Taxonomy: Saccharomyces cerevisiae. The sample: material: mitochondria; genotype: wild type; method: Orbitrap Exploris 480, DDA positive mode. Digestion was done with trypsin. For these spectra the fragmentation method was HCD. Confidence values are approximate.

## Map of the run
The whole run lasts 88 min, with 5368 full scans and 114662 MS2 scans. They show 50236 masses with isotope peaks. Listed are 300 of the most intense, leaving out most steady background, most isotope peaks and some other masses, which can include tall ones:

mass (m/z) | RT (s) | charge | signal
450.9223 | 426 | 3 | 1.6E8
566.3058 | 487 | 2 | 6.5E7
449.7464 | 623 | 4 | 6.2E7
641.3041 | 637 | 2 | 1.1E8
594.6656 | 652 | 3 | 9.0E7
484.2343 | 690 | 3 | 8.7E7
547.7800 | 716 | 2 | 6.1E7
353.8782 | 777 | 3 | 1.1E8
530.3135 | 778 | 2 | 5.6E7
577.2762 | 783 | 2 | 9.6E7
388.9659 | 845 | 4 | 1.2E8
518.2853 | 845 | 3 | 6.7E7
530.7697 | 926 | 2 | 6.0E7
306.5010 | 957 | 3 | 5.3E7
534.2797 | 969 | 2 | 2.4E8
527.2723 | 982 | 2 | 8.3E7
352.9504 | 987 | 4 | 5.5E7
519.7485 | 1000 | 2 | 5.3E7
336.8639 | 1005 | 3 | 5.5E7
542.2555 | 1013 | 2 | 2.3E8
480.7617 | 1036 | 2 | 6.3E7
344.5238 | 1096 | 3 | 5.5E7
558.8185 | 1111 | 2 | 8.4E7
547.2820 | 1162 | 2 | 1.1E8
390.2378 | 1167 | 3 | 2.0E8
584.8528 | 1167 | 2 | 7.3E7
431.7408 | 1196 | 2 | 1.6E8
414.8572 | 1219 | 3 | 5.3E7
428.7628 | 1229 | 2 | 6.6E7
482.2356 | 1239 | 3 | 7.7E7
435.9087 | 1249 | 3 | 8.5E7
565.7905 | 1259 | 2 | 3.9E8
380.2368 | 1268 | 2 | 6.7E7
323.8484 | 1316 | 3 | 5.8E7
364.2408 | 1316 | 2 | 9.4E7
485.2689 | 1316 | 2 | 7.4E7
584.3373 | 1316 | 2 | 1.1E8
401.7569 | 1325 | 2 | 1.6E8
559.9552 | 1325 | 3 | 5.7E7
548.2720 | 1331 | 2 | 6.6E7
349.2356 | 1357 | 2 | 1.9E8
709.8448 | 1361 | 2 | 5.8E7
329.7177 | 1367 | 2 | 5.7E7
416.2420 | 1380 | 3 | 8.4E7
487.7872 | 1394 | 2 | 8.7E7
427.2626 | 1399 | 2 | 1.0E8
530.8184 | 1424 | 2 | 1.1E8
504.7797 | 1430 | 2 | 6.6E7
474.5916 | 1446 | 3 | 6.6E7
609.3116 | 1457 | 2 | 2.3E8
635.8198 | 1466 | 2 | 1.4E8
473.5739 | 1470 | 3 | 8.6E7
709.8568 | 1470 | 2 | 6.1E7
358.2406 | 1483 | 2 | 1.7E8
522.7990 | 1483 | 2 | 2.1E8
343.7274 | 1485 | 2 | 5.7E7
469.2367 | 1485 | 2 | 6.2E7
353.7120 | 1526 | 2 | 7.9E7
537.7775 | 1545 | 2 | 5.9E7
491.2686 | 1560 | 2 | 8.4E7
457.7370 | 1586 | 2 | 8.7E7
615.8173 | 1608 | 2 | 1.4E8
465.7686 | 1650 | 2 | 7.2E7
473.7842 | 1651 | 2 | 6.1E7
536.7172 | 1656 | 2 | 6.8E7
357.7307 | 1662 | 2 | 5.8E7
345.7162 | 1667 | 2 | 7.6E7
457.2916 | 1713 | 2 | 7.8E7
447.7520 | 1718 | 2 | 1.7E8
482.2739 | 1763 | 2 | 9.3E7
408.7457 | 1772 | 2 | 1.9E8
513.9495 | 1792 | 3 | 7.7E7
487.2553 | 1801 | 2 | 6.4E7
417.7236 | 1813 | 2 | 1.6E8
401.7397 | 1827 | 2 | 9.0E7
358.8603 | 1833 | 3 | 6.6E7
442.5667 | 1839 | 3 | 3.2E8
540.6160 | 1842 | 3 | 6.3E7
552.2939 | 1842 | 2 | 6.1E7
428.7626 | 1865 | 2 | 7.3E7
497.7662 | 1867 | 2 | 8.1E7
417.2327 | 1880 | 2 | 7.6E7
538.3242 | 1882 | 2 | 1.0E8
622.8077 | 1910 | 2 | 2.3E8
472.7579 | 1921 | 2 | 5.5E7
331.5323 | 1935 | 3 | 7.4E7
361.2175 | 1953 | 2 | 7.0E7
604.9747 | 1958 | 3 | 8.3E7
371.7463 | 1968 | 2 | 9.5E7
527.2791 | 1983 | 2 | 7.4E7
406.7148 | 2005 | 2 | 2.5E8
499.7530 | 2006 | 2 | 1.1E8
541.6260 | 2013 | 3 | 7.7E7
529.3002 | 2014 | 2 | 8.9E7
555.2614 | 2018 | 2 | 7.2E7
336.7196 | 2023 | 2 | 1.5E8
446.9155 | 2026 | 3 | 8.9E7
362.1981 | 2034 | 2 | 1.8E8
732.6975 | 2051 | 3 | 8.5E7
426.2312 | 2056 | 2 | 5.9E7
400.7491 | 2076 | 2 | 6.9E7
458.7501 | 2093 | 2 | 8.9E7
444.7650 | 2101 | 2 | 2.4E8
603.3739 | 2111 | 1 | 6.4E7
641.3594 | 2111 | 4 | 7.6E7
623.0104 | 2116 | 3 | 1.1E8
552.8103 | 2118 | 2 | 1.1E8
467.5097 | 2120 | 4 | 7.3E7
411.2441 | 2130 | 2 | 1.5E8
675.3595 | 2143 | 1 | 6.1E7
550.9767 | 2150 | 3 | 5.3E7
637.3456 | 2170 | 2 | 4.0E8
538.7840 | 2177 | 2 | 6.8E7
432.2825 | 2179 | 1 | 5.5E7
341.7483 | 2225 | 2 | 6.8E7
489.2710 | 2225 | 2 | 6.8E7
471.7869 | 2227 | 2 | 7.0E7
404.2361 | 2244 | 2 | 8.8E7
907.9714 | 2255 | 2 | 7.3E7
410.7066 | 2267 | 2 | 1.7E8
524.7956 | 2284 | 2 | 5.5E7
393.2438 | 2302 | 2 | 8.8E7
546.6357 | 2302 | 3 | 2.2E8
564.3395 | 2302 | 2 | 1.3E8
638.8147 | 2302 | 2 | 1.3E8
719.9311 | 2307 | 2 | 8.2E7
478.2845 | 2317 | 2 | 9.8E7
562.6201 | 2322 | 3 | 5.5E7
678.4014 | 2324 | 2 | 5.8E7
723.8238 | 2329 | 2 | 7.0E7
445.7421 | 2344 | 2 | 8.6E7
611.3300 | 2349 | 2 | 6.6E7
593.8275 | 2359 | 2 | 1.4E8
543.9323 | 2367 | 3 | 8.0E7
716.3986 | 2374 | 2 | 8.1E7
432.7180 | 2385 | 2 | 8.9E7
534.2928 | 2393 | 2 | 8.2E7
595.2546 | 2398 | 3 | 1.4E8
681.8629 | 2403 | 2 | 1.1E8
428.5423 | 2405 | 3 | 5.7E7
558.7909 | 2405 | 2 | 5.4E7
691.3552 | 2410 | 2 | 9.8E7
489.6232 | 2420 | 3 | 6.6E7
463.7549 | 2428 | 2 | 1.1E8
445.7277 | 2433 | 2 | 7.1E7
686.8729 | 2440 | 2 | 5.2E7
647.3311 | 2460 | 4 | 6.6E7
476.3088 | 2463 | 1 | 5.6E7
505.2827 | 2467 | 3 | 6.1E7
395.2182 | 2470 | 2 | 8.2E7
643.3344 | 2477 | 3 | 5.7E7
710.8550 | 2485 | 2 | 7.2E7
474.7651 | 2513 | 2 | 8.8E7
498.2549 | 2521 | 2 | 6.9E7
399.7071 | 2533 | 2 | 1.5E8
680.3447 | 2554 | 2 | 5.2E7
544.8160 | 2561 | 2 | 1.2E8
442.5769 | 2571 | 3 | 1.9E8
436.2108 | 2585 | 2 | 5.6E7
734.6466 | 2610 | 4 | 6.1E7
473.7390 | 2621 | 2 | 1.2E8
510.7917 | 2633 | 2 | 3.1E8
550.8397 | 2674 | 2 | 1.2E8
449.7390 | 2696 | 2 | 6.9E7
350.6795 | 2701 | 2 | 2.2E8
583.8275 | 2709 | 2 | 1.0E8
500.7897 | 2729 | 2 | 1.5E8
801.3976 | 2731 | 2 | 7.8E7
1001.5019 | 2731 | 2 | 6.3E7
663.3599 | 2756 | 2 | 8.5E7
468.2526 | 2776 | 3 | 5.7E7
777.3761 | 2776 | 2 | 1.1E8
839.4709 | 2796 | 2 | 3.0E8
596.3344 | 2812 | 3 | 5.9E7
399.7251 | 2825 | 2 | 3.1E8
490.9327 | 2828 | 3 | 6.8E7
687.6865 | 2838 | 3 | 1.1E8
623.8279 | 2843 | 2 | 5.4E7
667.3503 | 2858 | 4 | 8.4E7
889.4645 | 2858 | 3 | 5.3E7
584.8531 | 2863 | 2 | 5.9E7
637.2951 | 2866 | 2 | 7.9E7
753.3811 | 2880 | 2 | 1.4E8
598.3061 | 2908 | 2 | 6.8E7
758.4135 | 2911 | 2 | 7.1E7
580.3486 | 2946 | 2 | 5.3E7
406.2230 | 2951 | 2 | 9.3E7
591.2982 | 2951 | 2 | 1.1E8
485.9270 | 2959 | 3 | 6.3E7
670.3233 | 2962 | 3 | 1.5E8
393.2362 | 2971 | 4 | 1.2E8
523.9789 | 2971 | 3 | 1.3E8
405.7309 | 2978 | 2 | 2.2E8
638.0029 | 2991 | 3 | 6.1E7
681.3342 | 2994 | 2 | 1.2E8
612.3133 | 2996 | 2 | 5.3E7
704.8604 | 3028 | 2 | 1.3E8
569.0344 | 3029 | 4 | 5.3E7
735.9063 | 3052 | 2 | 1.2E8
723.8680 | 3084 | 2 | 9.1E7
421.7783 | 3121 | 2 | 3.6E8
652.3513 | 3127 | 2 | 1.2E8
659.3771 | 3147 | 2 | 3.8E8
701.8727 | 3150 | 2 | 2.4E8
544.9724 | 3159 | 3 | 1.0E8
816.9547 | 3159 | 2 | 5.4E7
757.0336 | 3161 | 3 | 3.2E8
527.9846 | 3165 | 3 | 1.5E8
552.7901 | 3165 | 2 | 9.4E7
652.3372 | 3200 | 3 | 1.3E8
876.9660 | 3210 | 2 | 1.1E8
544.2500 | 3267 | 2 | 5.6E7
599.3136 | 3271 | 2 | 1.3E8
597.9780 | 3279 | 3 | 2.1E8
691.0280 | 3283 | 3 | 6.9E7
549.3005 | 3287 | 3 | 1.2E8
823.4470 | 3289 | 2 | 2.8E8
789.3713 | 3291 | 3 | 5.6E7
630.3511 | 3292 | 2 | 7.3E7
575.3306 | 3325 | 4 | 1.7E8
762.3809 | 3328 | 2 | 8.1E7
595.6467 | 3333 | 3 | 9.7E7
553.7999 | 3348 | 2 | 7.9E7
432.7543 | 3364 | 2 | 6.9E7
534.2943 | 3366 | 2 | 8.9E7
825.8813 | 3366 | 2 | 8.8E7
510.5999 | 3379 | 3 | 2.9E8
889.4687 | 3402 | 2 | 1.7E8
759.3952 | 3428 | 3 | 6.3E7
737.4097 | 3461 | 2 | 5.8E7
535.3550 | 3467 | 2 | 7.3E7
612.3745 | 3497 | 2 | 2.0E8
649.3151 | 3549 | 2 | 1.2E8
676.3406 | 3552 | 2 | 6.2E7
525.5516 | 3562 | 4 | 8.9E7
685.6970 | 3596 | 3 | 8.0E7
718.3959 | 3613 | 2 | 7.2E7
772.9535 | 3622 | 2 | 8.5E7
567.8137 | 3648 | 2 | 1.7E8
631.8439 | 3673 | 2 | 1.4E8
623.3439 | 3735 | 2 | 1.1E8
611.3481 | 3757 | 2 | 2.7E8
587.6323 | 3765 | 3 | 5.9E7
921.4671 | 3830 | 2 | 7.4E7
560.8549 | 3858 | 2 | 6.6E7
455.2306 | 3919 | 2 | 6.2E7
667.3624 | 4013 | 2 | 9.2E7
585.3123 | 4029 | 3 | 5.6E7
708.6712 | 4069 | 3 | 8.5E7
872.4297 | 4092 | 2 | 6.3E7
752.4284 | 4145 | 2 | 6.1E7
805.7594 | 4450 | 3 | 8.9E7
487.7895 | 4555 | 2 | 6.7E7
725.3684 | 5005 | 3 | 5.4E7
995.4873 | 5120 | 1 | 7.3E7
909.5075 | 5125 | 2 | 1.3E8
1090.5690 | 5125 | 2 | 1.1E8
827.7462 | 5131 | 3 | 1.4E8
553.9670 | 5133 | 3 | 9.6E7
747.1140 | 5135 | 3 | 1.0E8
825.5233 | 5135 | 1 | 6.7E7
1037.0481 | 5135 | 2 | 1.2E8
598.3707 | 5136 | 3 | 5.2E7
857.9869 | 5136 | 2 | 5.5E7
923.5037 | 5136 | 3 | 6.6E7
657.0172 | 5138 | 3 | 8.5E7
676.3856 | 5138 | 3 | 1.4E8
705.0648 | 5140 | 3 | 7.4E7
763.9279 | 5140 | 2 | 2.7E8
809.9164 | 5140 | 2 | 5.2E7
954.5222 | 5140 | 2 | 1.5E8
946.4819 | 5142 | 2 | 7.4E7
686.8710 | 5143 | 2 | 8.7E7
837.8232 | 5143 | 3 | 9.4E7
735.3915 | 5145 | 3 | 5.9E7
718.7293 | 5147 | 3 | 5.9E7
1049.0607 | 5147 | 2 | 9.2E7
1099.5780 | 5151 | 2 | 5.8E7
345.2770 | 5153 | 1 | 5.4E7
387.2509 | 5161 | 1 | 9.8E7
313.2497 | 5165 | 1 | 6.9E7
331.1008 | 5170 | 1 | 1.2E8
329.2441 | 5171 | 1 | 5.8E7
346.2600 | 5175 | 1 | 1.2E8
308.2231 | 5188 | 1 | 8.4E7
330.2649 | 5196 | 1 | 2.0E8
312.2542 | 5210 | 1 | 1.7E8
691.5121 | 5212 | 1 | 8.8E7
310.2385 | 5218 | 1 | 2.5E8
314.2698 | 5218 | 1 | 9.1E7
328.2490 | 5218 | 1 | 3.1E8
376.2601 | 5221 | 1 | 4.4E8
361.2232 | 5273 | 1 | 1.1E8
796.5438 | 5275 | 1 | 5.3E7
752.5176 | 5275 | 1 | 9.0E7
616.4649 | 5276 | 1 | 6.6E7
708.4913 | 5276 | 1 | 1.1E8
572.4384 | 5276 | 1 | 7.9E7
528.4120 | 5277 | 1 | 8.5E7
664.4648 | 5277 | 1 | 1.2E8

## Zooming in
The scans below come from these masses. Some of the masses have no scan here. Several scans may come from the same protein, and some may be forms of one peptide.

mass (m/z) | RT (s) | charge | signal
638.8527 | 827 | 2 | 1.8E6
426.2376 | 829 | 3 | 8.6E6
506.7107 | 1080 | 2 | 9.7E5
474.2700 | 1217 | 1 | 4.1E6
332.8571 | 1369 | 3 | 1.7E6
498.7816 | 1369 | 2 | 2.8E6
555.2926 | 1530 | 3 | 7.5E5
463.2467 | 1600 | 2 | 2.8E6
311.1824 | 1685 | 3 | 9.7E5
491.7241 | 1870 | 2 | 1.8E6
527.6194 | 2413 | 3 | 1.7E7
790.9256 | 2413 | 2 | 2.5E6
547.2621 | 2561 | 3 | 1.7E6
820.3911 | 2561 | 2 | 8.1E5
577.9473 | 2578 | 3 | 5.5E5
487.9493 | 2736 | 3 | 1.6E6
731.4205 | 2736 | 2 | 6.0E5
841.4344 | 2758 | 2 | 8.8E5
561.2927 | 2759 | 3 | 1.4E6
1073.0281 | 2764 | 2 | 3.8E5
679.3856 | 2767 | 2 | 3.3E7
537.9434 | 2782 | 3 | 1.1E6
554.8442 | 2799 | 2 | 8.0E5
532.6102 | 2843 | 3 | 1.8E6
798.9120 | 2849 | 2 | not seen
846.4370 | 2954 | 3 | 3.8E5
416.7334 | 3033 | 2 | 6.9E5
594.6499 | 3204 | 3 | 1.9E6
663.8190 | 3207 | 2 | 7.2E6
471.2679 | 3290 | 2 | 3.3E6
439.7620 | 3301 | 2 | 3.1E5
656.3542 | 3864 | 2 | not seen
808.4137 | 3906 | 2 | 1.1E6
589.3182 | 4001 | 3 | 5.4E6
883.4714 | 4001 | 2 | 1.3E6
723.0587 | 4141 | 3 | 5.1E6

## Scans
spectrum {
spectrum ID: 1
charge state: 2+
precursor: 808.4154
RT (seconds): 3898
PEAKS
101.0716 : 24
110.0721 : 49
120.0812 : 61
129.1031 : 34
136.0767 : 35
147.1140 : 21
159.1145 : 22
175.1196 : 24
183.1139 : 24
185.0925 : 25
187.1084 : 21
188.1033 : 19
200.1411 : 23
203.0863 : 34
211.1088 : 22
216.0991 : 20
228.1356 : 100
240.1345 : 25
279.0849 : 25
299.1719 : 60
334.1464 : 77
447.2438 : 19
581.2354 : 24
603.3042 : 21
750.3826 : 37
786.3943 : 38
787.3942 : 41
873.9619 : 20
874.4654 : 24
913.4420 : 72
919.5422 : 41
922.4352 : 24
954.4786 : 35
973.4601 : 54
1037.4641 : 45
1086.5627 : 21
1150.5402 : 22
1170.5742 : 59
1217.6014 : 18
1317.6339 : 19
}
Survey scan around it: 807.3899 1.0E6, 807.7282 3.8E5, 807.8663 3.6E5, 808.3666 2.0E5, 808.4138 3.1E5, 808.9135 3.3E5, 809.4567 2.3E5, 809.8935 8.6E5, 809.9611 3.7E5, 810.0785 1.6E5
Ion assignments:
- 228.14: b2
- 913.44: y7
- 120.08: imm. F
- 299.17: b3
- 1170.57: y10
- 750.38: y6
- 136.08: imm. Y
- 129.10: y1-H2O
- 200.14: a2
- 211.11: b2-NH3
- 147.11: y1
- 603.30: y5
- 1317.63: y11
Proposed sequence: LNAFGSIYFNNDLK 99%
From: Altered inheritance of mitochondria protein 9, mitochondrial (AIM9, P40053)
Likely also present: SVM(ox)MIDDLLDSGM(ox)R/2 at m/z 807.87, with y1 175.12, b2 187.11, b3 334.15, y5 581.24, y8 922.44, y9 1037.46, y10 1150.54

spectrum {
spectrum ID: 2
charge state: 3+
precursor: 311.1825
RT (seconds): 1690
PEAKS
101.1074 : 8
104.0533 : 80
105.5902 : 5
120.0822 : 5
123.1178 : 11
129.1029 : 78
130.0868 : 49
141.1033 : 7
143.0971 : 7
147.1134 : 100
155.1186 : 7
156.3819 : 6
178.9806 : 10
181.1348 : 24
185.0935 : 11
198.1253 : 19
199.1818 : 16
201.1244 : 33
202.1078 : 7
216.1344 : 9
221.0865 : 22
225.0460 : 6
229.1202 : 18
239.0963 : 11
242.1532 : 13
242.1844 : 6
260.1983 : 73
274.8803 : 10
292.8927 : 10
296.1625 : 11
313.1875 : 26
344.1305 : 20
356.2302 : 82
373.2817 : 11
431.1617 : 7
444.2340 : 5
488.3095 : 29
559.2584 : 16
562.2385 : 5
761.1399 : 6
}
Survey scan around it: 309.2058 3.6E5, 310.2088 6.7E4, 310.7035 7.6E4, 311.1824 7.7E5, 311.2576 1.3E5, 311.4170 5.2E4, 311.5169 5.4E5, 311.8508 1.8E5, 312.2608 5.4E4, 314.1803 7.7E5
Ion assignments:
- 147.11: y1
- 104.05: imm. M
- 129.10: y1-H2O
- 260.20: y2
- 130.09: y1-NH3
- 201.12: internal DI-CO
- 488.31: y4
- 313.19: b3
- 344.13: internal PMD
- 198.13: b2-H2O
- 229.12: internal DI
- 559.26: b5
- 373.28: y3
- 185.09: internal SP
- 296.16: b3-NH3
- 216.13: b2
- 101.11: a1
- 431.16: internal SPMD
- 444.23: b4
Proposed sequence: KSPMDIIK 99%
From: Altered inheritance of mitochondria protein 9, mitochondrial (AIM9, P40053)

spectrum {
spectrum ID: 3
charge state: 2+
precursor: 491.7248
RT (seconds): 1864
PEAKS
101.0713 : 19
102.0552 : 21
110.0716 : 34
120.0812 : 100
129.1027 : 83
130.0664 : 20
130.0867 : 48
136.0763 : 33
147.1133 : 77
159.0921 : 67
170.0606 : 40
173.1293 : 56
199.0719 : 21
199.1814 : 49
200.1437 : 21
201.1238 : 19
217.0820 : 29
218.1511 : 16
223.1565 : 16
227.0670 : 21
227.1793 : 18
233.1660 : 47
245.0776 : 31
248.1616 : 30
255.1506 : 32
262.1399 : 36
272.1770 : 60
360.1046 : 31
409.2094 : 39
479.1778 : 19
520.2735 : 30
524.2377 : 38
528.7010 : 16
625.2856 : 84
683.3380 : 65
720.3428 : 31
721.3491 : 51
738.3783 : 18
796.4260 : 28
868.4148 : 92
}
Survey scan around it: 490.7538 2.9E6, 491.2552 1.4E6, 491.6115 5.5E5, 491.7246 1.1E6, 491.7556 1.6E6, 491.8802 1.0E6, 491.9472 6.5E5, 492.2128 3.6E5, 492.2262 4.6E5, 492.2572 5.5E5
Ion assignments:
- 120.08: imm. F
- 625.29: y5
- 129.10: y1-H2O
- 147.11: y1
- 721.35: y6-NH3
- 130.09: y1-NH3
- 409.21: y3
- 524.24: y4
- 262.14: y2
- 245.08: b2
- 217.08: a2
- 102.06: a1
- 227.07: b2-H2O
- 479.18: internal TDFD
Proposed sequence: EDITDFDK 99%
From: Altered inheritance of mitochondria protein 9, mitochondrial (AIM9, P40053)

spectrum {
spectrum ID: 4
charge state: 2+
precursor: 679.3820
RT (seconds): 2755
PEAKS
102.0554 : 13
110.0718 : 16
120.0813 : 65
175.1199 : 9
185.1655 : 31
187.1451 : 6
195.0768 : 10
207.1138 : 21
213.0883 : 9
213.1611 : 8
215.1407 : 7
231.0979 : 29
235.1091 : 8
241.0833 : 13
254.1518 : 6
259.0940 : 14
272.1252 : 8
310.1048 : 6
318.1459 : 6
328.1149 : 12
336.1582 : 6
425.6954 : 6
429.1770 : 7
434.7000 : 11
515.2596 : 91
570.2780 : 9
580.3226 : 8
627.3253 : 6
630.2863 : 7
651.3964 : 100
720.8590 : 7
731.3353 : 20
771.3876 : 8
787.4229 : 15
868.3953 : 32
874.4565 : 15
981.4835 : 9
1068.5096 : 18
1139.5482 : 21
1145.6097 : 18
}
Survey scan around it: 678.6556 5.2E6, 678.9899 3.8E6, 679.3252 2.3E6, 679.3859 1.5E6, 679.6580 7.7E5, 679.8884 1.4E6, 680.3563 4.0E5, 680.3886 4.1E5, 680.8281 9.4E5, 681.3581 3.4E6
Ion assignments:
- 185.17: a2
- 1145.61: y11
- 787.42: y7
- 874.46: y8
- 213.16: b2
Proposed sequence: VIGTLSPVDDITK 90%
From: Elongation factor G, mitochondrial (MEF1, P25039)
Likely also present: EESFTSTIASLHTDPNER/3 at m/z 678.66, with y1 175.12, b2 259.09, y4 515.26, y5 630.29, y6 731.34, y7 868.40, y9 1068.51, y10 1139.55

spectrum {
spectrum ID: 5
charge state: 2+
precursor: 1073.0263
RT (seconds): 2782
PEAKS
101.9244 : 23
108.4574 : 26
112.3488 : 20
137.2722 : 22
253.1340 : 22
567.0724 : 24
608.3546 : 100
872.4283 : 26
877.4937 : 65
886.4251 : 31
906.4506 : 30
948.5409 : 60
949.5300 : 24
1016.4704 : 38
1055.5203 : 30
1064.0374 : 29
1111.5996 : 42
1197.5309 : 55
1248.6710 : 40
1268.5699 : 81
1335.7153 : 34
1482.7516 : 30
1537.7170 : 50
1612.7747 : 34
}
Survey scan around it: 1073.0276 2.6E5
Ion assignments:
- 608.35: y5
- 1268.57: b11
- 877.49: y8
- 948.54: y9
- 1197.53: b10
- 1537.72: b14
- 1111.60: y10
- 1248.67: y11
- 1016.47: b9-H2O
- 1335.72: y12
- 886.43: b16++
- 1482.75: y13
- 906.45: y16++
- 1064.04: p-H2O++
Proposed sequence: GEFSLEFSHYAPTAPHVQK 90%
From: Elongation factor G, mitochondrial (MEF1, P25039)

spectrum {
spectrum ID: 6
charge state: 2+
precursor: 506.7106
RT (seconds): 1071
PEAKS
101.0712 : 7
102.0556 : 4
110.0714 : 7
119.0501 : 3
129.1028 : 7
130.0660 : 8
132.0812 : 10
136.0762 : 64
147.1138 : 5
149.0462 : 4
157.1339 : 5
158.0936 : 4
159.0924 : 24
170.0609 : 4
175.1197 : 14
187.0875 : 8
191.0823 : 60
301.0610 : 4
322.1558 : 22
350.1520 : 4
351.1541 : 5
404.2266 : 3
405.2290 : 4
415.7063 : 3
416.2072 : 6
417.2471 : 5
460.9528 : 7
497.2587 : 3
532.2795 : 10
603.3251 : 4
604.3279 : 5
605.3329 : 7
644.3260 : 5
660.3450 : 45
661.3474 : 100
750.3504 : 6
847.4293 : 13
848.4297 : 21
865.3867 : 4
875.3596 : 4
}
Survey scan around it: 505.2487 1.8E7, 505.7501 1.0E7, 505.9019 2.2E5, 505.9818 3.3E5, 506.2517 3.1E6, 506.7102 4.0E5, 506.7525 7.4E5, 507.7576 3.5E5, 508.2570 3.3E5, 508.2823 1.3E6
Ion assignments:
- 175.12: y1
- 532.28: y4
- 750.35: y6
- 417.25: y3
- 865.39: y7
- 158.09: y1-NH3
- 102.06: imm. E
Proposed sequence: M(ox)DSMDLER 90%
From: Elongation factor G, mitochondrial (MEF1, P25039)

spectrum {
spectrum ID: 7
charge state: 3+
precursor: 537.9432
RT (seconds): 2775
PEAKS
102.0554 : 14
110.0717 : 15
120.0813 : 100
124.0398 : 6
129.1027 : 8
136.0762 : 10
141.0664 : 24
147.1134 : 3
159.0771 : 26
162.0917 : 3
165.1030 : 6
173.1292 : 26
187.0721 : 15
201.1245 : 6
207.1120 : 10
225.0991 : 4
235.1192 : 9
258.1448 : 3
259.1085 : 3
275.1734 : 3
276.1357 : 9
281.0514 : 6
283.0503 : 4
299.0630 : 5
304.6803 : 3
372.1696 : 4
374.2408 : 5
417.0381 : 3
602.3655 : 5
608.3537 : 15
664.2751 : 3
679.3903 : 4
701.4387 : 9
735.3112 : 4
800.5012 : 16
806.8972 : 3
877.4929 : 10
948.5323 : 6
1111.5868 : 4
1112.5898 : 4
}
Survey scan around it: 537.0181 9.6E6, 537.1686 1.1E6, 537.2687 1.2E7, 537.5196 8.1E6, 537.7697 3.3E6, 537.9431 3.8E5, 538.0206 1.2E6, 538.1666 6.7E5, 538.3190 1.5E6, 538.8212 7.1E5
Relative to scan 5, the neutral mass is about 533.23 Da lighter. Shared peaks include that scan's y5, y8, y9 and y10.
Ion assignments:
- 120.08: imm. F
- 608.35: y5
- 110.07: imm. H
- 102.06: a1
- 877.49: y8
- 136.08: imm. Y
- 235.12: internal PH
- 129.10: y1-H2O
- 948.53: y9
- 374.24: y3
- 1112.59: y10 iso1
- 372.17: internal FSH
- 225.10: internal SH
- 1111.59: y10
- 679.39: y6
- 735.31: b6
- 147.11: y1
- 304.68: y5++
- 664.28: b5
- 275.17: y2
- 258.14: y2-NH3
- 259.11: b2-H2O
Proposed sequence: EFSHYAPTAPHVQK 90%
From: Elongation factor G, mitochondrial (MEF1, P25039)

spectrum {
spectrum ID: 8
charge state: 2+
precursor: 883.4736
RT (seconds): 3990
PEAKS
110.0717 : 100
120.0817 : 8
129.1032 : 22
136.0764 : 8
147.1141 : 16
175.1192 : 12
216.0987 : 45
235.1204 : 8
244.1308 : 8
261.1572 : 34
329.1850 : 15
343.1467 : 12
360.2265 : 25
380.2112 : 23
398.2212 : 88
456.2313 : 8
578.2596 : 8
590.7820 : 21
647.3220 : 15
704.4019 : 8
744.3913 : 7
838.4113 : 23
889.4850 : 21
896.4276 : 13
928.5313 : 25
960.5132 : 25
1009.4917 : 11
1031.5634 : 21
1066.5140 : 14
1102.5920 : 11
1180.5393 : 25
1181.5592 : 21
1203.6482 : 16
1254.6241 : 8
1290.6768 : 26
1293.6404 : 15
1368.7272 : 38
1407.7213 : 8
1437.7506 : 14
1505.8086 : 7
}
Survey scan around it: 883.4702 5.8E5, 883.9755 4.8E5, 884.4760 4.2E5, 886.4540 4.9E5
Ion assignments:
- 110.07: imm. H
- 398.22: b3
- 1368.73: y12
- 261.16: b2
- 1180.54: b10
- 360.23: y3
- 928.53: y8
- 380.21: b3-H2O
- 838.41: b7
- 129.10: y1-H2O
- 590.78: b10++
- 147.11: y1
- 1293.64: b11
- 647.32: b11++
- 1066.51: b9
- 343.15: internal PMN
- 120.08: imm. F
- 456.23: internal PMNI
- 235.12: internal HP
- 244.13: y2-NH3
- 1254.62: y11-NH3
- 1505.81: b13
- 744.39: b13-H2O++
Proposed sequence: LFHPDLDPMNIIVNK 99%
From: Altered inheritance of mitochondria protein 9, mitochondrial (AIM9, P40053)

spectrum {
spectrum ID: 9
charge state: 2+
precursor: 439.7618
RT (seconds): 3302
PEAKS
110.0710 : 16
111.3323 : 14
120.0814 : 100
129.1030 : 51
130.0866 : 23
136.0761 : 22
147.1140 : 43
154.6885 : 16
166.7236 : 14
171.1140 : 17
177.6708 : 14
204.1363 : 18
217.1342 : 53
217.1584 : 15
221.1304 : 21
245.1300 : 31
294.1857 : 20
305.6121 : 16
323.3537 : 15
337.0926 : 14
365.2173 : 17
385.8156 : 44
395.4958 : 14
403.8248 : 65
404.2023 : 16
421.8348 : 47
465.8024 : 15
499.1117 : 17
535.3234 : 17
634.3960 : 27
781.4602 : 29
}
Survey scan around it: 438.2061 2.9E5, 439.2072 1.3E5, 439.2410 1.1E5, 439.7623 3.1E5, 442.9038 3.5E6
Ion assignments:
- 120.08: imm. F
- 217.13: a2
- 129.10: y1-H2O
- 147.11: y1
- 245.13: b2
- 781.46: y7
- 634.40: y6
- 130.09: y1-NH3
- 294.19: y2
- 365.22: y3
- 171.11: internal GL
- 535.32: y5
Proposed sequence: PFVGLAFK 99%
From: Elongation factor G, mitochondrial (MEF1, P25039)

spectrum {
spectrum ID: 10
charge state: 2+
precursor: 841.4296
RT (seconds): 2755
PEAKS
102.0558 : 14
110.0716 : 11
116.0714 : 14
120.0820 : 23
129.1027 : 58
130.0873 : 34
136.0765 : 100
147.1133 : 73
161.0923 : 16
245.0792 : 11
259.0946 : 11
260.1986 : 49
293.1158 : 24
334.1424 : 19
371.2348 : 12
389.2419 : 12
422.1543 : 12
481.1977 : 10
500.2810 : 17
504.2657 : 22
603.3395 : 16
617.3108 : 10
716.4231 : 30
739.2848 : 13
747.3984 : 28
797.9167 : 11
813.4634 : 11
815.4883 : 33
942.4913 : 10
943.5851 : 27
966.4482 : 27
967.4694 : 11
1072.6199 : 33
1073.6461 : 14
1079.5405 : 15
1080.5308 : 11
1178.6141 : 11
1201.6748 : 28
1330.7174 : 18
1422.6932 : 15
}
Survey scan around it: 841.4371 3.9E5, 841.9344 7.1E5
Ion assignments:
- 136.08: imm. Y
- 147.11: y1
- 129.10: y1-H2O
- 260.20: y2
- 130.09: y1-NH3
- 1072.62: y9
- 815.49: y7
- 716.42: y6
- 747.40: y12++
- 1201.67: y10
- 966.45: b8
- 943.59: y8
- 293.12: internal YE
- 504.27: y4
- 334.14: b3-H2O
- 1330.72: y11
- 161.09: a2
- 603.34: y5
- 1079.54: b9
- 1422.69: b12
- 102.06: imm. E
- 739.28: b6
- 389.24: y3
- 371.23: y3-H2O
- 245.08: internal DE
- 1178.61: b10
- 259.09: internal EE
- 797.92: y13++
- 481.20: b4
Proposed sequence: STYEEEKVLVDEIK 90%
From: Elongation factor G, mitochondrial (MEF1, P25039)

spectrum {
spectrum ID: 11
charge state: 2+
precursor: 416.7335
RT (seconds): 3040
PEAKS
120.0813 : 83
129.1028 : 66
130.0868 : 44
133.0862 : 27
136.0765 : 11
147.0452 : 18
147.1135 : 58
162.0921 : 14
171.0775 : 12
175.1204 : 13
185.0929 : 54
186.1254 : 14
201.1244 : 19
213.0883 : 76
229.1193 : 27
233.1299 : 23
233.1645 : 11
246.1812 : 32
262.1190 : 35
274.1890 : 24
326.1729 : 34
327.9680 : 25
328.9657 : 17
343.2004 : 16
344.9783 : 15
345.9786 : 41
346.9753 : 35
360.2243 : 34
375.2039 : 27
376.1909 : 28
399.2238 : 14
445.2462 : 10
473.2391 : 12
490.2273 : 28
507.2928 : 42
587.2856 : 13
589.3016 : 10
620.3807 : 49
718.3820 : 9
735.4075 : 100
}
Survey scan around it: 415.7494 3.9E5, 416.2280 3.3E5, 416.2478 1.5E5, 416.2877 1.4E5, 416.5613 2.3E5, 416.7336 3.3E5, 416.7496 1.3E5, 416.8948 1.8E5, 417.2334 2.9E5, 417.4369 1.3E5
Ion assignments:
- 735.41: y6
- 120.08: imm. F
- 213.09: b2
- 129.10: y1-H2O
- 147.11: y1
- 185.09: a2
- 620.38: y5
- 130.09: y1-NH3
- 507.29: y4
- 262.12: internal FN
- 360.22: y3
- 326.17: b3
- 246.18: y2
- 376.19: internal DLF
- 375.20: internal LFN
- 229.12: internal DL
- 201.12: internal DL-CO
- 343.20: y3-NH3
- 587.29: b5
- 473.24: b4
- 445.25: a4
- 718.38: y6-NH3
Proposed sequence: PDLFNVK 99%
From: Altered inheritance of mitochondria protein 9, mitochondrial (AIM9, P40053)

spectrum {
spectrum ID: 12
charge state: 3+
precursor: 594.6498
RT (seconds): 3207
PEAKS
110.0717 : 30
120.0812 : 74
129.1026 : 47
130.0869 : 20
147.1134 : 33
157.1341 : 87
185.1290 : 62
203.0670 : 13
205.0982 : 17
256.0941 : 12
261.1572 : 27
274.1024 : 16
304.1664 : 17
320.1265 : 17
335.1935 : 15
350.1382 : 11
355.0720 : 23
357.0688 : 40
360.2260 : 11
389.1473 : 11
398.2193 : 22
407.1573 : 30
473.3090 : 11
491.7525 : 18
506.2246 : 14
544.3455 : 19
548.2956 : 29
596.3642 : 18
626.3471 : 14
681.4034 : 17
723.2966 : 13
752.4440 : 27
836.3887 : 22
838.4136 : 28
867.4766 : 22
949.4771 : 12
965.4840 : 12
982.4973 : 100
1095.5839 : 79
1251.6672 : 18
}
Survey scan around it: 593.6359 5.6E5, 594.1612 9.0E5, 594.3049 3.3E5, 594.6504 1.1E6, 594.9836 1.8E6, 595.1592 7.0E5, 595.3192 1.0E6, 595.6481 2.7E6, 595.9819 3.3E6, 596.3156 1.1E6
Relative to scan 8, this peptide measures about 15.99 Da heavier. Shared peaks include scan 8's b2, b3, b7, y1 and y3.
Ion assignments:
- 120.08: imm. F
- 129.10: y1-H2O
- 147.11: y1
- 110.07: imm. H
- 838.41: b7
- 261.16: b2
- 398.22: b3
- 130.09: y1-NH3
- 360.23: y3
- 473.31: y4
Proposed sequence: LFHPDLDPM(ox)NIIVNK 90%
From: Altered inheritance of mitochondria protein 9, mitochondrial (AIM9, P40053)

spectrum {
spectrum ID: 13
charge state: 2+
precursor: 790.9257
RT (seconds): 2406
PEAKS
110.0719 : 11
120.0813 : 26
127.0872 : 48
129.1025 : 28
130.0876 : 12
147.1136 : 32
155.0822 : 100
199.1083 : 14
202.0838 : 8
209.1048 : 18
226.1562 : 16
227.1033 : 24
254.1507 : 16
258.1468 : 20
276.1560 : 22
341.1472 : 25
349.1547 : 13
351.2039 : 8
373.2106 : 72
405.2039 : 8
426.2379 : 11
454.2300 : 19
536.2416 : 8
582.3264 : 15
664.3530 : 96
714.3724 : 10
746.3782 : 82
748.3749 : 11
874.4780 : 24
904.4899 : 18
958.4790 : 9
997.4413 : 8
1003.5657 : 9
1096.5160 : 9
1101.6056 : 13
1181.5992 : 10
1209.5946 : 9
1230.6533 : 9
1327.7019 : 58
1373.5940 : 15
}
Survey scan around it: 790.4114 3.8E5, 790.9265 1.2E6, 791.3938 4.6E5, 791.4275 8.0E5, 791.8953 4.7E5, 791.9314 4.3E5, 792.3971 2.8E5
Ion assignments:
- 155.08: b2
- 664.35: y11++
- 746.38: y6
- 1327.70: y11
- 127.09: a2
- 147.11: y1
- 129.10: y1-H2O
- 341.15: internal PEN
- 227.10: internal PE
- 874.48: y7
- 276.16: y2
- 258.15: y2-H2O
- 454.23: internal PENL
- 226.16: a3
- 254.15: b3
- 582.33: internal PENLK
- 199.11: internal PE-CO
- 1101.61: y9
- 130.09: y1-NH3
- 1230.65: y10
- 536.24: y4
- 351.20: b4
- 405.20: y3
Proposed sequence: GPVPENLKPLMEEK 99%
From: Elongation factor G, mitochondrial (MEF1, P25039)

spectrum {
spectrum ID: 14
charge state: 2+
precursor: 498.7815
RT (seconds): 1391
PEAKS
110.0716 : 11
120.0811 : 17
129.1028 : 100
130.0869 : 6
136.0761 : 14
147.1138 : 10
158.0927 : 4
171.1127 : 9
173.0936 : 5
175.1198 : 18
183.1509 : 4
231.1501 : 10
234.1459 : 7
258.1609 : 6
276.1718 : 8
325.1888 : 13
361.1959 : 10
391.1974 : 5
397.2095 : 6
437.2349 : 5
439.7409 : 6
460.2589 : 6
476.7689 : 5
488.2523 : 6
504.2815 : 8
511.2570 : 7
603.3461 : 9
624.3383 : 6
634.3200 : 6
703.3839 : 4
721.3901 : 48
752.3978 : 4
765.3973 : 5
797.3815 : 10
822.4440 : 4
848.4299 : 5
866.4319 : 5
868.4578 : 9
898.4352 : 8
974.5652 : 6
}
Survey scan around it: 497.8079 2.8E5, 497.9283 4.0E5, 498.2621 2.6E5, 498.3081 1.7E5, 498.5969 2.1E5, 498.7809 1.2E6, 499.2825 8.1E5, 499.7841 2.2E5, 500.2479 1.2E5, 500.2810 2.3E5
Ion assignments:
- 129.10: y1-H2O
- 721.39: y6
- 120.08: imm. F
- 136.08: imm. Y
- 325.19: internal PLN
- 147.11: y1
- 361.20: y6++
- 868.46: y7
- 276.17: b2
- 234.15: y2
- 511.26: y4
- 130.09: y1-NH3
- 258.16: b2-H2O
- 488.25: internal PLNY
- 397.21: y3
- 624.34: y5
- 391.20: internal LNY
- 703.38: y6-H2O
Proposed sequence: KFPLNYSK 99%
From: Altered inheritance of mitochondria protein 9, mitochondrial (AIM9, P40053)

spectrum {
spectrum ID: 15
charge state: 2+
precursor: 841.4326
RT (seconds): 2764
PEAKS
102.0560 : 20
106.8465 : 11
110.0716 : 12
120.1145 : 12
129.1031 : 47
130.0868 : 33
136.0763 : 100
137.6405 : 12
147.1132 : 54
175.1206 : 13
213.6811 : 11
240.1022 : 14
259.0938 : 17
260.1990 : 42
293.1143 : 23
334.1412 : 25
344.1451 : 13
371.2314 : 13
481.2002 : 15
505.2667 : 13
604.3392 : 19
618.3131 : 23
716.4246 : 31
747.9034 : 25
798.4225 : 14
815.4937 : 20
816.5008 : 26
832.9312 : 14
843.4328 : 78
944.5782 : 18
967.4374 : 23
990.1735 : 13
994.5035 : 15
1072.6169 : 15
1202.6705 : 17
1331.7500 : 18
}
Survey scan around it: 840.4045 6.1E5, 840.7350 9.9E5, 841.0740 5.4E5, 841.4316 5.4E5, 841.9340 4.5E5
The same precursor as scan 10 and at about the same time. Shared peaks include scan 10's b4, y1, y2, y6, y7 and y9.
Ion assignments:
- 136.08: imm. Y
- 147.11: y1
- 129.10: y1-H2O
- 260.20: y2
- 130.09: y1-NH3
- 716.42: y6
- 334.14: b3-H2O
- 293.11: internal YE
- 815.49: y7
- 102.06: imm. E
- 259.09: internal EE
- 481.20: b4
- 1072.62: y9
- 832.93: p-NH3++
- 344.15: internal VDE
- 371.23: y3-H2O
Proposed sequence: STYEEEKVLVDEIK 90%
From: Elongation factor G, mitochondrial (MEF1, P25039)

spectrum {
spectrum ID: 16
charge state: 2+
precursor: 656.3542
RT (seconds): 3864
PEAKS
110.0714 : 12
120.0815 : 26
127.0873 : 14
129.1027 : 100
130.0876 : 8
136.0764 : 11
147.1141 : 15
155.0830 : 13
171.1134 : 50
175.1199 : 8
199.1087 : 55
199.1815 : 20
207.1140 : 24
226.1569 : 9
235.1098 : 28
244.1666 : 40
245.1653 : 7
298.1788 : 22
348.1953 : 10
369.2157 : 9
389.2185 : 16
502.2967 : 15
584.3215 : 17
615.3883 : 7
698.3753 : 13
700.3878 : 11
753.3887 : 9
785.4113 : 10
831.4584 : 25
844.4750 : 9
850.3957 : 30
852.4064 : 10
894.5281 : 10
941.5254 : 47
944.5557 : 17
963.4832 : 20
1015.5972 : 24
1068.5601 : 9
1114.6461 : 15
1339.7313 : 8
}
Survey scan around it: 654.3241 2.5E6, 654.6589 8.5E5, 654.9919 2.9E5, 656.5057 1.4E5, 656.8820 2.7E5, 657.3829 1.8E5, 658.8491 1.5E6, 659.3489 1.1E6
Ion assignments:
- 129.10: y1-H2O
- 941.53: y8
- 244.17: y2
- 120.08: imm. F
- 584.32: y5
- 147.11: y1
- 785.41: b7
- 844.48: y7
- 226.16: y2-H2O
- 130.09: y1-NH3
Proposed sequence: (pyro)-QMKPFLGPWPK 99%
From: Altered inheritance of mitochondria protein 9, mitochondrial (AIM9, P40053)

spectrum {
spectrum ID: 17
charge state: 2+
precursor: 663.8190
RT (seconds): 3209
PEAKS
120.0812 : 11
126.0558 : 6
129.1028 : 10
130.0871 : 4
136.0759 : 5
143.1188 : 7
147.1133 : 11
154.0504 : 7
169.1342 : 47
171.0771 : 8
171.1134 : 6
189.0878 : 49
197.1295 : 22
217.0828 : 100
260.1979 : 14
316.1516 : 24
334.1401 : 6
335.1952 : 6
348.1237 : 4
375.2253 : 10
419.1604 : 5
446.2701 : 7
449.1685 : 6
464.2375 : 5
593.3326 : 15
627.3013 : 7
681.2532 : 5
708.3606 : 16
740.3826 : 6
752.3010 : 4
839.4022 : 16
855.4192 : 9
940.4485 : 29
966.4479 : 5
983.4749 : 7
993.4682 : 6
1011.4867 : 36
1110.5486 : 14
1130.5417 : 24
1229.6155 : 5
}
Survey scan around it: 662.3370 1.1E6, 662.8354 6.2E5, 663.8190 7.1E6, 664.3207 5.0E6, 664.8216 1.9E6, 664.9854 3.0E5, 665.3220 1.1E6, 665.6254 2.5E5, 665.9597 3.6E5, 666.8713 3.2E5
Ion assignments:
- 217.08: b2
- 189.09: a2
- 1011.49: y9
- 940.45: y8
- 316.15: b3
- 708.36: y6
- 839.40: y7
- 593.33: y5
- 260.20: y2
- 1110.55: y10
- 120.08: imm. F
- 147.11: y1
- 129.10: y1-H2O
- 375.23: y3
- 143.12: internal VA-CO
- 171.11: internal VA
- 334.14: internal DFA
- 449.17: internal DFAD
- 993.47: y9-H2O
- 419.16: internal ATMD
- 130.09: y1-NH3
- 348.12: internal TMD
Proposed sequence: SEVATMDFADLK 99%
From: Altered inheritance of mitochondria protein 9, mitochondrial (AIM9, P40053)

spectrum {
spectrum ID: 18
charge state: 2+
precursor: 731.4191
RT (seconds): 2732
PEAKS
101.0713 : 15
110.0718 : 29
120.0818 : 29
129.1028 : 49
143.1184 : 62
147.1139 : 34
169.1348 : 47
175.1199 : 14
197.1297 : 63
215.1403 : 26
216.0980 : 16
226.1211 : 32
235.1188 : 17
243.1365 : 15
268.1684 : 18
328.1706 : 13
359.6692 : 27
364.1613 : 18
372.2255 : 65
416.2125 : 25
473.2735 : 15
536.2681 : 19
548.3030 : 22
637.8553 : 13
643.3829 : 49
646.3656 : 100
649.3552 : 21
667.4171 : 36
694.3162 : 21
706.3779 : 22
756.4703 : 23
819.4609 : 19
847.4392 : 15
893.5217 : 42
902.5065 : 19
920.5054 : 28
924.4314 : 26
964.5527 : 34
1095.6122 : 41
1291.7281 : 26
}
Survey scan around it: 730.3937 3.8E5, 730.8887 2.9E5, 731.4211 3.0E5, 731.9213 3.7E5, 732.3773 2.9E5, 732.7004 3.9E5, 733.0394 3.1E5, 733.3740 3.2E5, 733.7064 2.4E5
Ion assignments:
- 646.37: y12++
- 372.23: y3
- 197.13: internal PV
- 143.12: a2
- 129.10: y1-H2O
- 643.38: y6
- 169.13: internal PV-CO
- 893.52: y8
- 1095.61: y10
- 964.55: y9
- 147.11: y1
- 226.12: internal PQ
- 110.07: imm. H
- 215.14: internal LT
- 1291.73: y12
- 756.47: y7
- 706.38: b7
- 548.30: y10++
- 649.36: b13-H2O++
- 819.46: b8
- 536.27: internal PVMAH
- 268.17: b3
- 473.27: y4
- 101.07: imm. Q
- 637.86: y12-NH3++
- 328.17: internal PVM
Proposed sequence: GIPVMAHIGLTPQK 99%
From: 3-methyl-2-oxobutanoate hydroxymethyltransferase (ECM31, P38122)

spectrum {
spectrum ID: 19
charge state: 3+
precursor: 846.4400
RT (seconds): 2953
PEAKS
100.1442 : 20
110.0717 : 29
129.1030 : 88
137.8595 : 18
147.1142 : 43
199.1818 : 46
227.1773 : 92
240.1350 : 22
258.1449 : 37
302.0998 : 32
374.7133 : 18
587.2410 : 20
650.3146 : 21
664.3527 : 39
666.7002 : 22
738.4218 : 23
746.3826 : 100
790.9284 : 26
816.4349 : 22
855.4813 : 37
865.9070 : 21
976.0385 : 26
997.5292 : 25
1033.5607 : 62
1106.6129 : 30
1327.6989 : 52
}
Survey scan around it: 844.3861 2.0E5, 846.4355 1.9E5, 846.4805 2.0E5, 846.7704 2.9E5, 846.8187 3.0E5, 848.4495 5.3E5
Ion assignments:
- 746.38: y6
- 129.10: y1-H2O
- 1327.70: y11
- 147.11: y1
- 664.35: y11++
- 258.14: y2-H2O
- 302.10: internal N(deam)GE
- 790.93: y14++
- 976.04: y17++
- 587.24: b6
Proposed sequence: GDN(deam)GEIIEKGPVPENLKPLMEEK 45%; else GDNGEIIEKGPVPENLKPLMEEK as its M+1 isotope 10%; else another sequence or form 45%
From: Elongation factor G, mitochondrial (MEF1, P25039), if the peptide is right

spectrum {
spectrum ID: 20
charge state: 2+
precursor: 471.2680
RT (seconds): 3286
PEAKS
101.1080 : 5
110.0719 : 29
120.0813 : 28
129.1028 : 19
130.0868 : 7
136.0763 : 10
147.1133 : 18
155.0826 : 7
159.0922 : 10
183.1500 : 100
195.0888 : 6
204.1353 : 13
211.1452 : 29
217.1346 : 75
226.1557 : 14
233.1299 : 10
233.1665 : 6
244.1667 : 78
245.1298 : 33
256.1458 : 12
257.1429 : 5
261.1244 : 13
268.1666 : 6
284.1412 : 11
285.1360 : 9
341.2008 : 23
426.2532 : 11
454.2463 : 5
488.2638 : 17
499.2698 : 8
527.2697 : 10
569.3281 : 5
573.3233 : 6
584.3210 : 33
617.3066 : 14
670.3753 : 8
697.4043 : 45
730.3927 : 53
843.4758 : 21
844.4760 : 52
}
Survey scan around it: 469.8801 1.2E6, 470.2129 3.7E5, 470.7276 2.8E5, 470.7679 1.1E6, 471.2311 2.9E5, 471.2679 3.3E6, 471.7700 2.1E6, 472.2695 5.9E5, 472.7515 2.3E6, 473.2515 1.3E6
Compared with scan 16, the neutral mass is about 370.17 Da lighter. Shared peaks include scan 16's y1, y2, y5 and y7.
Ion assignments:
- 244.17: y2
- 217.13: a2
- 844.48: y7
- 697.40: y6
- 584.32: y5
- 245.13: b2
- 120.08: imm. F
- 129.10: y1-H2O
- 147.11: y1
- 226.16: y2-H2O
- 256.15: internal PW-CO
- 284.14: internal PW
- 159.09: imm. W
- 130.09: y1-NH3
- 155.08: internal GP
- 268.17: internal LGP
- 101.11: imm. K
- 454.25: internal LGPW
Proposed sequence: PFLGPWPK 99%
From: Altered inheritance of mitochondria protein 9, mitochondrial (AIM9, P40053)

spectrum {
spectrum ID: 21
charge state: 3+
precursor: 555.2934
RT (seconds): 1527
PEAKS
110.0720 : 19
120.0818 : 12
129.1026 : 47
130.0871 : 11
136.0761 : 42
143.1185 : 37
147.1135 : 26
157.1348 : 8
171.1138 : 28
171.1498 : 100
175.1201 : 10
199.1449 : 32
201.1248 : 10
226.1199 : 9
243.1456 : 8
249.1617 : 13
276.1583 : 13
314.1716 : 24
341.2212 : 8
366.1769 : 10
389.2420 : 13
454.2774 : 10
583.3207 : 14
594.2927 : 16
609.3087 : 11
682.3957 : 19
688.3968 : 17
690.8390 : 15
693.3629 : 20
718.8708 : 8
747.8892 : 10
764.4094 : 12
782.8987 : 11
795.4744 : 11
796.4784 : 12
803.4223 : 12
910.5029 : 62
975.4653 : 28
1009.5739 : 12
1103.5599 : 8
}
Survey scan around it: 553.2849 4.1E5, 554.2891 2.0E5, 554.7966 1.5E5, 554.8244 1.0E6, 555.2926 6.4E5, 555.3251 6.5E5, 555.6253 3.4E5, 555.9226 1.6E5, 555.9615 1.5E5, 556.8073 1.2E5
Ion assignments:
- 129.10: y1-H2O
- 136.08: imm. Y
- 143.12: a2
- 171.11: b2
- 975.47: y9
- 147.11: y1
- 688.40: y6
- 690.84: y12++
- 276.16: y2
- 389.24: y3
- 803.42: y7
- 130.09: y1-NH3
- 782.90: y14++
- 609.31: y11++
- 1103.56: y10
Proposed sequence: VAIYNKGDN(deam)GEIIEK 99%
From: Elongation factor G, mitochondrial (MEF1, P25039)

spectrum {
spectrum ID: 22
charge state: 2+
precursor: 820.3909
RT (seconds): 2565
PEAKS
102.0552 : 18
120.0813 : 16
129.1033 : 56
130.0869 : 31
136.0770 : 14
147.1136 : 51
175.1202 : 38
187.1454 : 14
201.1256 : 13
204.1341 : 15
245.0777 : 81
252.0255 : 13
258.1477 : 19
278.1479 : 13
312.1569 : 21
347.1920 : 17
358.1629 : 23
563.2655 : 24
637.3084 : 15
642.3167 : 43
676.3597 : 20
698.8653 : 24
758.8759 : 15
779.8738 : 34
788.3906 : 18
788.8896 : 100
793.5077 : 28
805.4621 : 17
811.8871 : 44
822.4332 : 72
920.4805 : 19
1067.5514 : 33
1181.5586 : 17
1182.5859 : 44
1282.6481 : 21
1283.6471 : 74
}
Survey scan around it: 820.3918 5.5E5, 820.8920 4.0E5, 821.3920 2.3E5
Relative to scan 3, this peptide measures about 657.33 Da heavier. Recurring here: that scan's b2 and y1. Moved by the same mass: scan 3's y4 to 1181.56 (y10 here).
Ion assignments:
- 245.08: b2
- 129.10: y1-H2O
- 147.11: y1
- 811.89: p-NH3++
- 130.09: y1-NH3
- 563.27: y5
- 358.16: b3
- 676.36: y6
- 258.15: y2-H2O
- 102.06: a1
- 1181.56: y10
- 347.19: y3
- 120.08: imm. F
Proposed sequence: EDITDFDKLSEAEK 99%
From: Altered inheritance of mitochondria protein 9, mitochondrial (AIM9, P40053)

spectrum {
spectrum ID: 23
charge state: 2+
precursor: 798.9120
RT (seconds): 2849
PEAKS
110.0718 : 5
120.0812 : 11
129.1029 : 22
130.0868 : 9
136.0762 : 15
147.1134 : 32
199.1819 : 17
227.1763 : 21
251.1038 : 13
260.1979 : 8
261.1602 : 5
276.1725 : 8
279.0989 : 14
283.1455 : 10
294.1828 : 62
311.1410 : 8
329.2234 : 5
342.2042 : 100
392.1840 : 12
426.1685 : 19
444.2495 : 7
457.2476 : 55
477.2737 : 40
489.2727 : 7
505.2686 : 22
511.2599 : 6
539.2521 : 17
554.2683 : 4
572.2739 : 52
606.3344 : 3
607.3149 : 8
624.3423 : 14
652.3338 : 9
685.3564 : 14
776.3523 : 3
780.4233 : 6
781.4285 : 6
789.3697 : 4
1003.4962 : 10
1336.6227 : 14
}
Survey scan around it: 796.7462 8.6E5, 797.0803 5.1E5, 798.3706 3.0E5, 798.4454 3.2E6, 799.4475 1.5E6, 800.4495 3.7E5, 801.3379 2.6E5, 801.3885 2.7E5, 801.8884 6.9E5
Ion assignments:
- 147.11: y1
- 129.10: y1-H2O
- 1336.62: b12
- 120.08: imm. F
- 1003.50: b9
- 130.09: y1-NH3
- 260.20: y2
- 329.22: a3
Proposed sequence: IRSEVATMDFADLK as its M+1 isotope 60%; else another sequence or form 40%
From: Altered inheritance of mitochondria protein 9, mitochondrial (AIM9, P40053), if the peptide is right

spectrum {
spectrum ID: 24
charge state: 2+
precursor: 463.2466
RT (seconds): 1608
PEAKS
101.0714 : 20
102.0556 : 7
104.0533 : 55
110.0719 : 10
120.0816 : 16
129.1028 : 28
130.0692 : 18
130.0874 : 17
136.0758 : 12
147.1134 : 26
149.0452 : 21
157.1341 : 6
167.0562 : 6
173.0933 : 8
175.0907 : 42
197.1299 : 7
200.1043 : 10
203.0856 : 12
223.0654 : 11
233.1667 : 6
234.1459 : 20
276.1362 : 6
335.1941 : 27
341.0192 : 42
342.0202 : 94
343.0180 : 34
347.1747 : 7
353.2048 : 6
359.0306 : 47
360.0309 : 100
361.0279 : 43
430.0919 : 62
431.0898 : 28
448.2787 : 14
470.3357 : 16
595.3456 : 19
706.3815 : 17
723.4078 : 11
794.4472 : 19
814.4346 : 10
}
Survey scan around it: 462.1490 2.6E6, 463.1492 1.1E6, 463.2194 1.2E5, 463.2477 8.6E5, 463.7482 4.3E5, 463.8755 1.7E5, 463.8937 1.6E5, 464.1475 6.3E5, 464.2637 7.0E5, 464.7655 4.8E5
Ion assignments:
- 104.05: imm. M
- 175.09: a2
- 129.10: y1-H2O
- 335.19: y3
- 147.11: y1
- 234.15: y2
- 101.07: imm. Q
- 794.45: y7
- 595.35: y5
- 130.09: y1-NH3
- 706.38: y6-NH3
- 120.08: imm. F
- 448.28: y4
- 203.09: b2
- 723.41: y6
- 347.17: internal AQF
- 353.20: y6-H2O++
Proposed sequence: MAQFITSK 99%
From: 3-methyl-2-oxobutanoate hydroxymethyltransferase (ECM31, P38122)

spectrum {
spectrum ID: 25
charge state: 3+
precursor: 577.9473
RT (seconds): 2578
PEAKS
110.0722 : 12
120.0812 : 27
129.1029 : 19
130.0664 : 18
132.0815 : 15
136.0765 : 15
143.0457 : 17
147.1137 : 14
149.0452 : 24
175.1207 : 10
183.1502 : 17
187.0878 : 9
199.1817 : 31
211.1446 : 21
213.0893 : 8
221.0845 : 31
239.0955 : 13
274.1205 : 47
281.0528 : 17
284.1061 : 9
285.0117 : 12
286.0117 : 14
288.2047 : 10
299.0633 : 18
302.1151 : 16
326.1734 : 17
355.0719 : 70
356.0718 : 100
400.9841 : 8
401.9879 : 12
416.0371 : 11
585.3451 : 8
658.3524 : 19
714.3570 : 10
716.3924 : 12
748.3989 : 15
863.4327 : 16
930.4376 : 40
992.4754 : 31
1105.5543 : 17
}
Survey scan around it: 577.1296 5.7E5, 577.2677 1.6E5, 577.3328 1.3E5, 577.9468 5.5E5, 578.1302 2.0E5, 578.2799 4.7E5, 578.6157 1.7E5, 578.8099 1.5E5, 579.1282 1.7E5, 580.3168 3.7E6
Ion assignments:
- 274.12: a2
- 992.48: y9
- 658.35: y12++
- 129.10: y1-H2O
- 326.17: internal DPL
- 1105.55: y10
- 302.12: b2
- 863.43: y8
- 748.40: y7
- 147.11: y1
- 284.11: b2-H2O
Proposed sequence: DWDPLIEDGSSNQKK 99%
From: Altered inheritance of mitochondria protein 9, mitochondrial (AIM9, P40053)

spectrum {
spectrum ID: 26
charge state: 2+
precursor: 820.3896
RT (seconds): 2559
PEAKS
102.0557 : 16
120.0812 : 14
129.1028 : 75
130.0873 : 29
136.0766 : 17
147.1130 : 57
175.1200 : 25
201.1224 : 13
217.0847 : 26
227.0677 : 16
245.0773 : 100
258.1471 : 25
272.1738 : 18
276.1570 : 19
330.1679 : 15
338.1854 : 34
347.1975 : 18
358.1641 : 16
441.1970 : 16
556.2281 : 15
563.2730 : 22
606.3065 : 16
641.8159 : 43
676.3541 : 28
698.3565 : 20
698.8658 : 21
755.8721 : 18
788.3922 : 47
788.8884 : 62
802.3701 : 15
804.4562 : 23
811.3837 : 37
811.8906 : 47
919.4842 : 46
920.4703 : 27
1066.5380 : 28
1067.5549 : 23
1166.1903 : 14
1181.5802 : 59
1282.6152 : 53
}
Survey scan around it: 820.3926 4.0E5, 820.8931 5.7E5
The same precursor as scan 22 and at about the same time. Recurring here: scan 22's b2, b3, y1, y3, y5, y6 and y10.
Ion assignments:
- 245.08: b2
- 129.10: y1-H2O
- 1181.58: y10
- 147.11: y1
- 1282.62: y11
- 811.89: p-NH3++
- 919.48: y8
- 641.82: y11++
- 811.38: p-H2O++
- 130.09: y1-NH3
- 676.35: y6
- 1066.54: y9
- 217.08: a2
- 258.15: y2-H2O
- 804.46: y7
- 563.27: y5
- 698.36: y12++
- 276.16: y2
- 347.20: y3
- 755.87: y13++
- 102.06: a1
- 227.07: b2-H2O
- 358.16: b3
- 441.20: b4-H2O
- 556.23: b5-H2O
- 330.17: a3
- 120.08: imm. F
Proposed sequence: EDITDFDKLSEAEK 99%
From: Altered inheritance of mitochondria protein 9, mitochondrial (AIM9, P40053)

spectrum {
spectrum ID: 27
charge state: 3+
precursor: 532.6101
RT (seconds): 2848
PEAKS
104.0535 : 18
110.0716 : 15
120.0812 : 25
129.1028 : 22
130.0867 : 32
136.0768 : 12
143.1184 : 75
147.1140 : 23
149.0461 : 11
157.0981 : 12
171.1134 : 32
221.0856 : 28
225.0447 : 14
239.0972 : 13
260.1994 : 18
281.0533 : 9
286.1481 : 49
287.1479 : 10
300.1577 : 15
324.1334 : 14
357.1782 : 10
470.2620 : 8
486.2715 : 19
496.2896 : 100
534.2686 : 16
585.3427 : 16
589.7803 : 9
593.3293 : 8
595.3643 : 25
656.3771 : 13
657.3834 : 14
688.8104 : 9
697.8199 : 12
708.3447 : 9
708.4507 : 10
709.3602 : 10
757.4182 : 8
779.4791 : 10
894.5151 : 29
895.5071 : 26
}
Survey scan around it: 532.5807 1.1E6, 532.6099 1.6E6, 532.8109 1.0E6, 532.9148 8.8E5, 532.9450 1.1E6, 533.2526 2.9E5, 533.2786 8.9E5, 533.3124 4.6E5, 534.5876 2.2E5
Compared with scan 17, the neutral mass is about 269.19 Da heavier. Shared peaks include scan 17's y1, y2 and y5. Moved by the same mass: scan 17's b2 to 486.27 (b4 here), b3 to 585.34 (b5 here).
Ion assignments:
- 130.09: y1-NH3
- 120.08: imm. F
- 147.11: y1
- 129.10: y1-H2O
- 486.27: b4
- 104.05: imm. M
- 260.20: y2
- 585.34: b5
- 300.16: internal EVA
- 656.38: b6
- 757.42: b7
- 593.33: y5
Proposed sequence: IRSEVATMDFADLK 99%
From: Altered inheritance of mitochondria protein 9, mitochondrial (AIM9, P40053)

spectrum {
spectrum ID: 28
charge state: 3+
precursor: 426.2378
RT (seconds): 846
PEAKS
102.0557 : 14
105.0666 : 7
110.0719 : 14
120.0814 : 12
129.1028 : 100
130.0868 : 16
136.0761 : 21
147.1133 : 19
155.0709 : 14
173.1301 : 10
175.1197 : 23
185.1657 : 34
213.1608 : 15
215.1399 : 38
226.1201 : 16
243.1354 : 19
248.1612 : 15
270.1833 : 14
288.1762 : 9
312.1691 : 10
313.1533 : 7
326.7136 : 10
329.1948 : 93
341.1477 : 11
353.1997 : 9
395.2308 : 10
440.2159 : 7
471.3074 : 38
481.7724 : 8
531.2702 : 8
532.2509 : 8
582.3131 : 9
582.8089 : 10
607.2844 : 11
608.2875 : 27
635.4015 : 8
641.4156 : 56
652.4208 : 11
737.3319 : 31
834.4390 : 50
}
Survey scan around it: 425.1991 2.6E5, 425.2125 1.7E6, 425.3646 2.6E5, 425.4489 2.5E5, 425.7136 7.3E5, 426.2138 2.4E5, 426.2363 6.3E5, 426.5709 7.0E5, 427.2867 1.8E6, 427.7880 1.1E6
Ion assignments:
- 129.10: y1-H2O
- 834.44: y7
- 147.11: y1
- 130.09: y1-NH3
- 248.16: y2
- 102.06: imm. E
- 120.08: imm. F
- 173.13: a2
- 395.23: y3
- 582.31: y10++
- 481.77: y8++
Proposed sequence: ISNKPNEVFTK 99%
From: Altered inheritance of mitochondria protein 9, mitochondrial (AIM9, P40053)

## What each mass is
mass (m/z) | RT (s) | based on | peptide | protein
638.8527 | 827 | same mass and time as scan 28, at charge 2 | ISNKPNEVFTK | AIM9
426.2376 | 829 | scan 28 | ISNKPNEVFTK | AIM9
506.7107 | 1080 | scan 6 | M(ox)DSMDLER | MEF1
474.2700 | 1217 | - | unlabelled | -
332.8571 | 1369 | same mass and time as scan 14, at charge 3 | KFPLNYSK | AIM9
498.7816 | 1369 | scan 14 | KFPLNYSK | AIM9
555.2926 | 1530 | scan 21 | VAIYNKGDN(deam)GEIIEK | MEF1
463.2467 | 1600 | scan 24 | MAQFITSK | ECM31
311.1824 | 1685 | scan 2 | KSPMDIIK | AIM9
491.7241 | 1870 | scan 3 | EDITDFDK | AIM9
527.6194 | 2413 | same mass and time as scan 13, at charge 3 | GPVPENLKPLMEEK | MEF1
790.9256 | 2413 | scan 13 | GPVPENLKPLMEEK | MEF1
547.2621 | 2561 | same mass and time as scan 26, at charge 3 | EDITDFDKLSEAEK | AIM9
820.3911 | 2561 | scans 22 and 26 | EDITDFDKLSEAEK | AIM9
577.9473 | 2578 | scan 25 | DWDPLIEDGSSNQKK | AIM9
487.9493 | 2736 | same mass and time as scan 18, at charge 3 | GIPVMAHIGLTPQK | ECM31
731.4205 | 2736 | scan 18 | GIPVMAHIGLTPQK | ECM31
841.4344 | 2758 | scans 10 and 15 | STYEEEKVLVDEIK | MEF1
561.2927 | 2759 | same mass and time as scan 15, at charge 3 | STYEEEKVLVDEIK | MEF1
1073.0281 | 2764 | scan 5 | GEFSLEFSHYAPTAPHVQK | MEF1
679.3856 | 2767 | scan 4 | VIGTLSPVDDITK | MEF1
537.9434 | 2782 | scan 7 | EFSHYAPTAPHVQK | MEF1
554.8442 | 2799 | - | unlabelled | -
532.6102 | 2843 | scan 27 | IRSEVATMDFADLK | AIM9
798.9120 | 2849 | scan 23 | IRSEVATMDFADLK as its M+1 isotope (uncertain) | AIM9, if the peptide is right
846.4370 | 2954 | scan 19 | GDN(deam)GEIIEKGPVPENLKPLMEEK (only a guess) | MEF1, if the peptide is right
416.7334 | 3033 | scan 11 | PDLFNVK | AIM9
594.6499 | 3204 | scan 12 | LFHPDLDPM(ox)NIIVNK | AIM9
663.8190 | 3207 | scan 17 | SEVATMDFADLK | AIM9
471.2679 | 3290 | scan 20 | PFLGPWPK | AIM9
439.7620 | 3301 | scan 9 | PFVGLAFK | MEF1
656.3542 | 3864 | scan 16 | (pyro)-QMKPFLGPWPK | AIM9
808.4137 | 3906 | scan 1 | LNAFGSIYFNNDLK | AIM9
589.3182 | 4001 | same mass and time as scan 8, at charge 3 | LFHPDLDPMNIIVNK | AIM9
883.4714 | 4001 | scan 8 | LFHPDLDPMNIIVNK | AIM9
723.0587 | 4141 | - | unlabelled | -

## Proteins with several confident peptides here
- Scans 1, 2, 3, 8, 11, 12, 14, 16, 17, 20, 22, 25, 26, 27 and 28: 13 peptides of Altered inheritance of mitochondria protein 9, mitochondrial (AIM9, P40053). These scans cover residues 36-46, 184-197, 234-248, 268-281, 328-346, 392-398, 413-427, 466-479 and 560-567 of its 627 residues. Scan 23 may belong here too.
- Scans 4, 5, 6, 7, 9, 10, 13, 15 and 21: 8 peptides of Elongation factor G, mitochondrial (MEF1, P25039). These scans cover residues 43-56, 113-120, 249-277, 374-381, 572-584 and 730-748 of its 761 residues. Scan 19 may belong here too.
- Scans 18 and 24: 2 peptides of 3-methyl-2-oxobutanoate hydroxymethyltransferase (ECM31, P38122). These scans cover residues 160-173 and 218-225 of its 312 residues.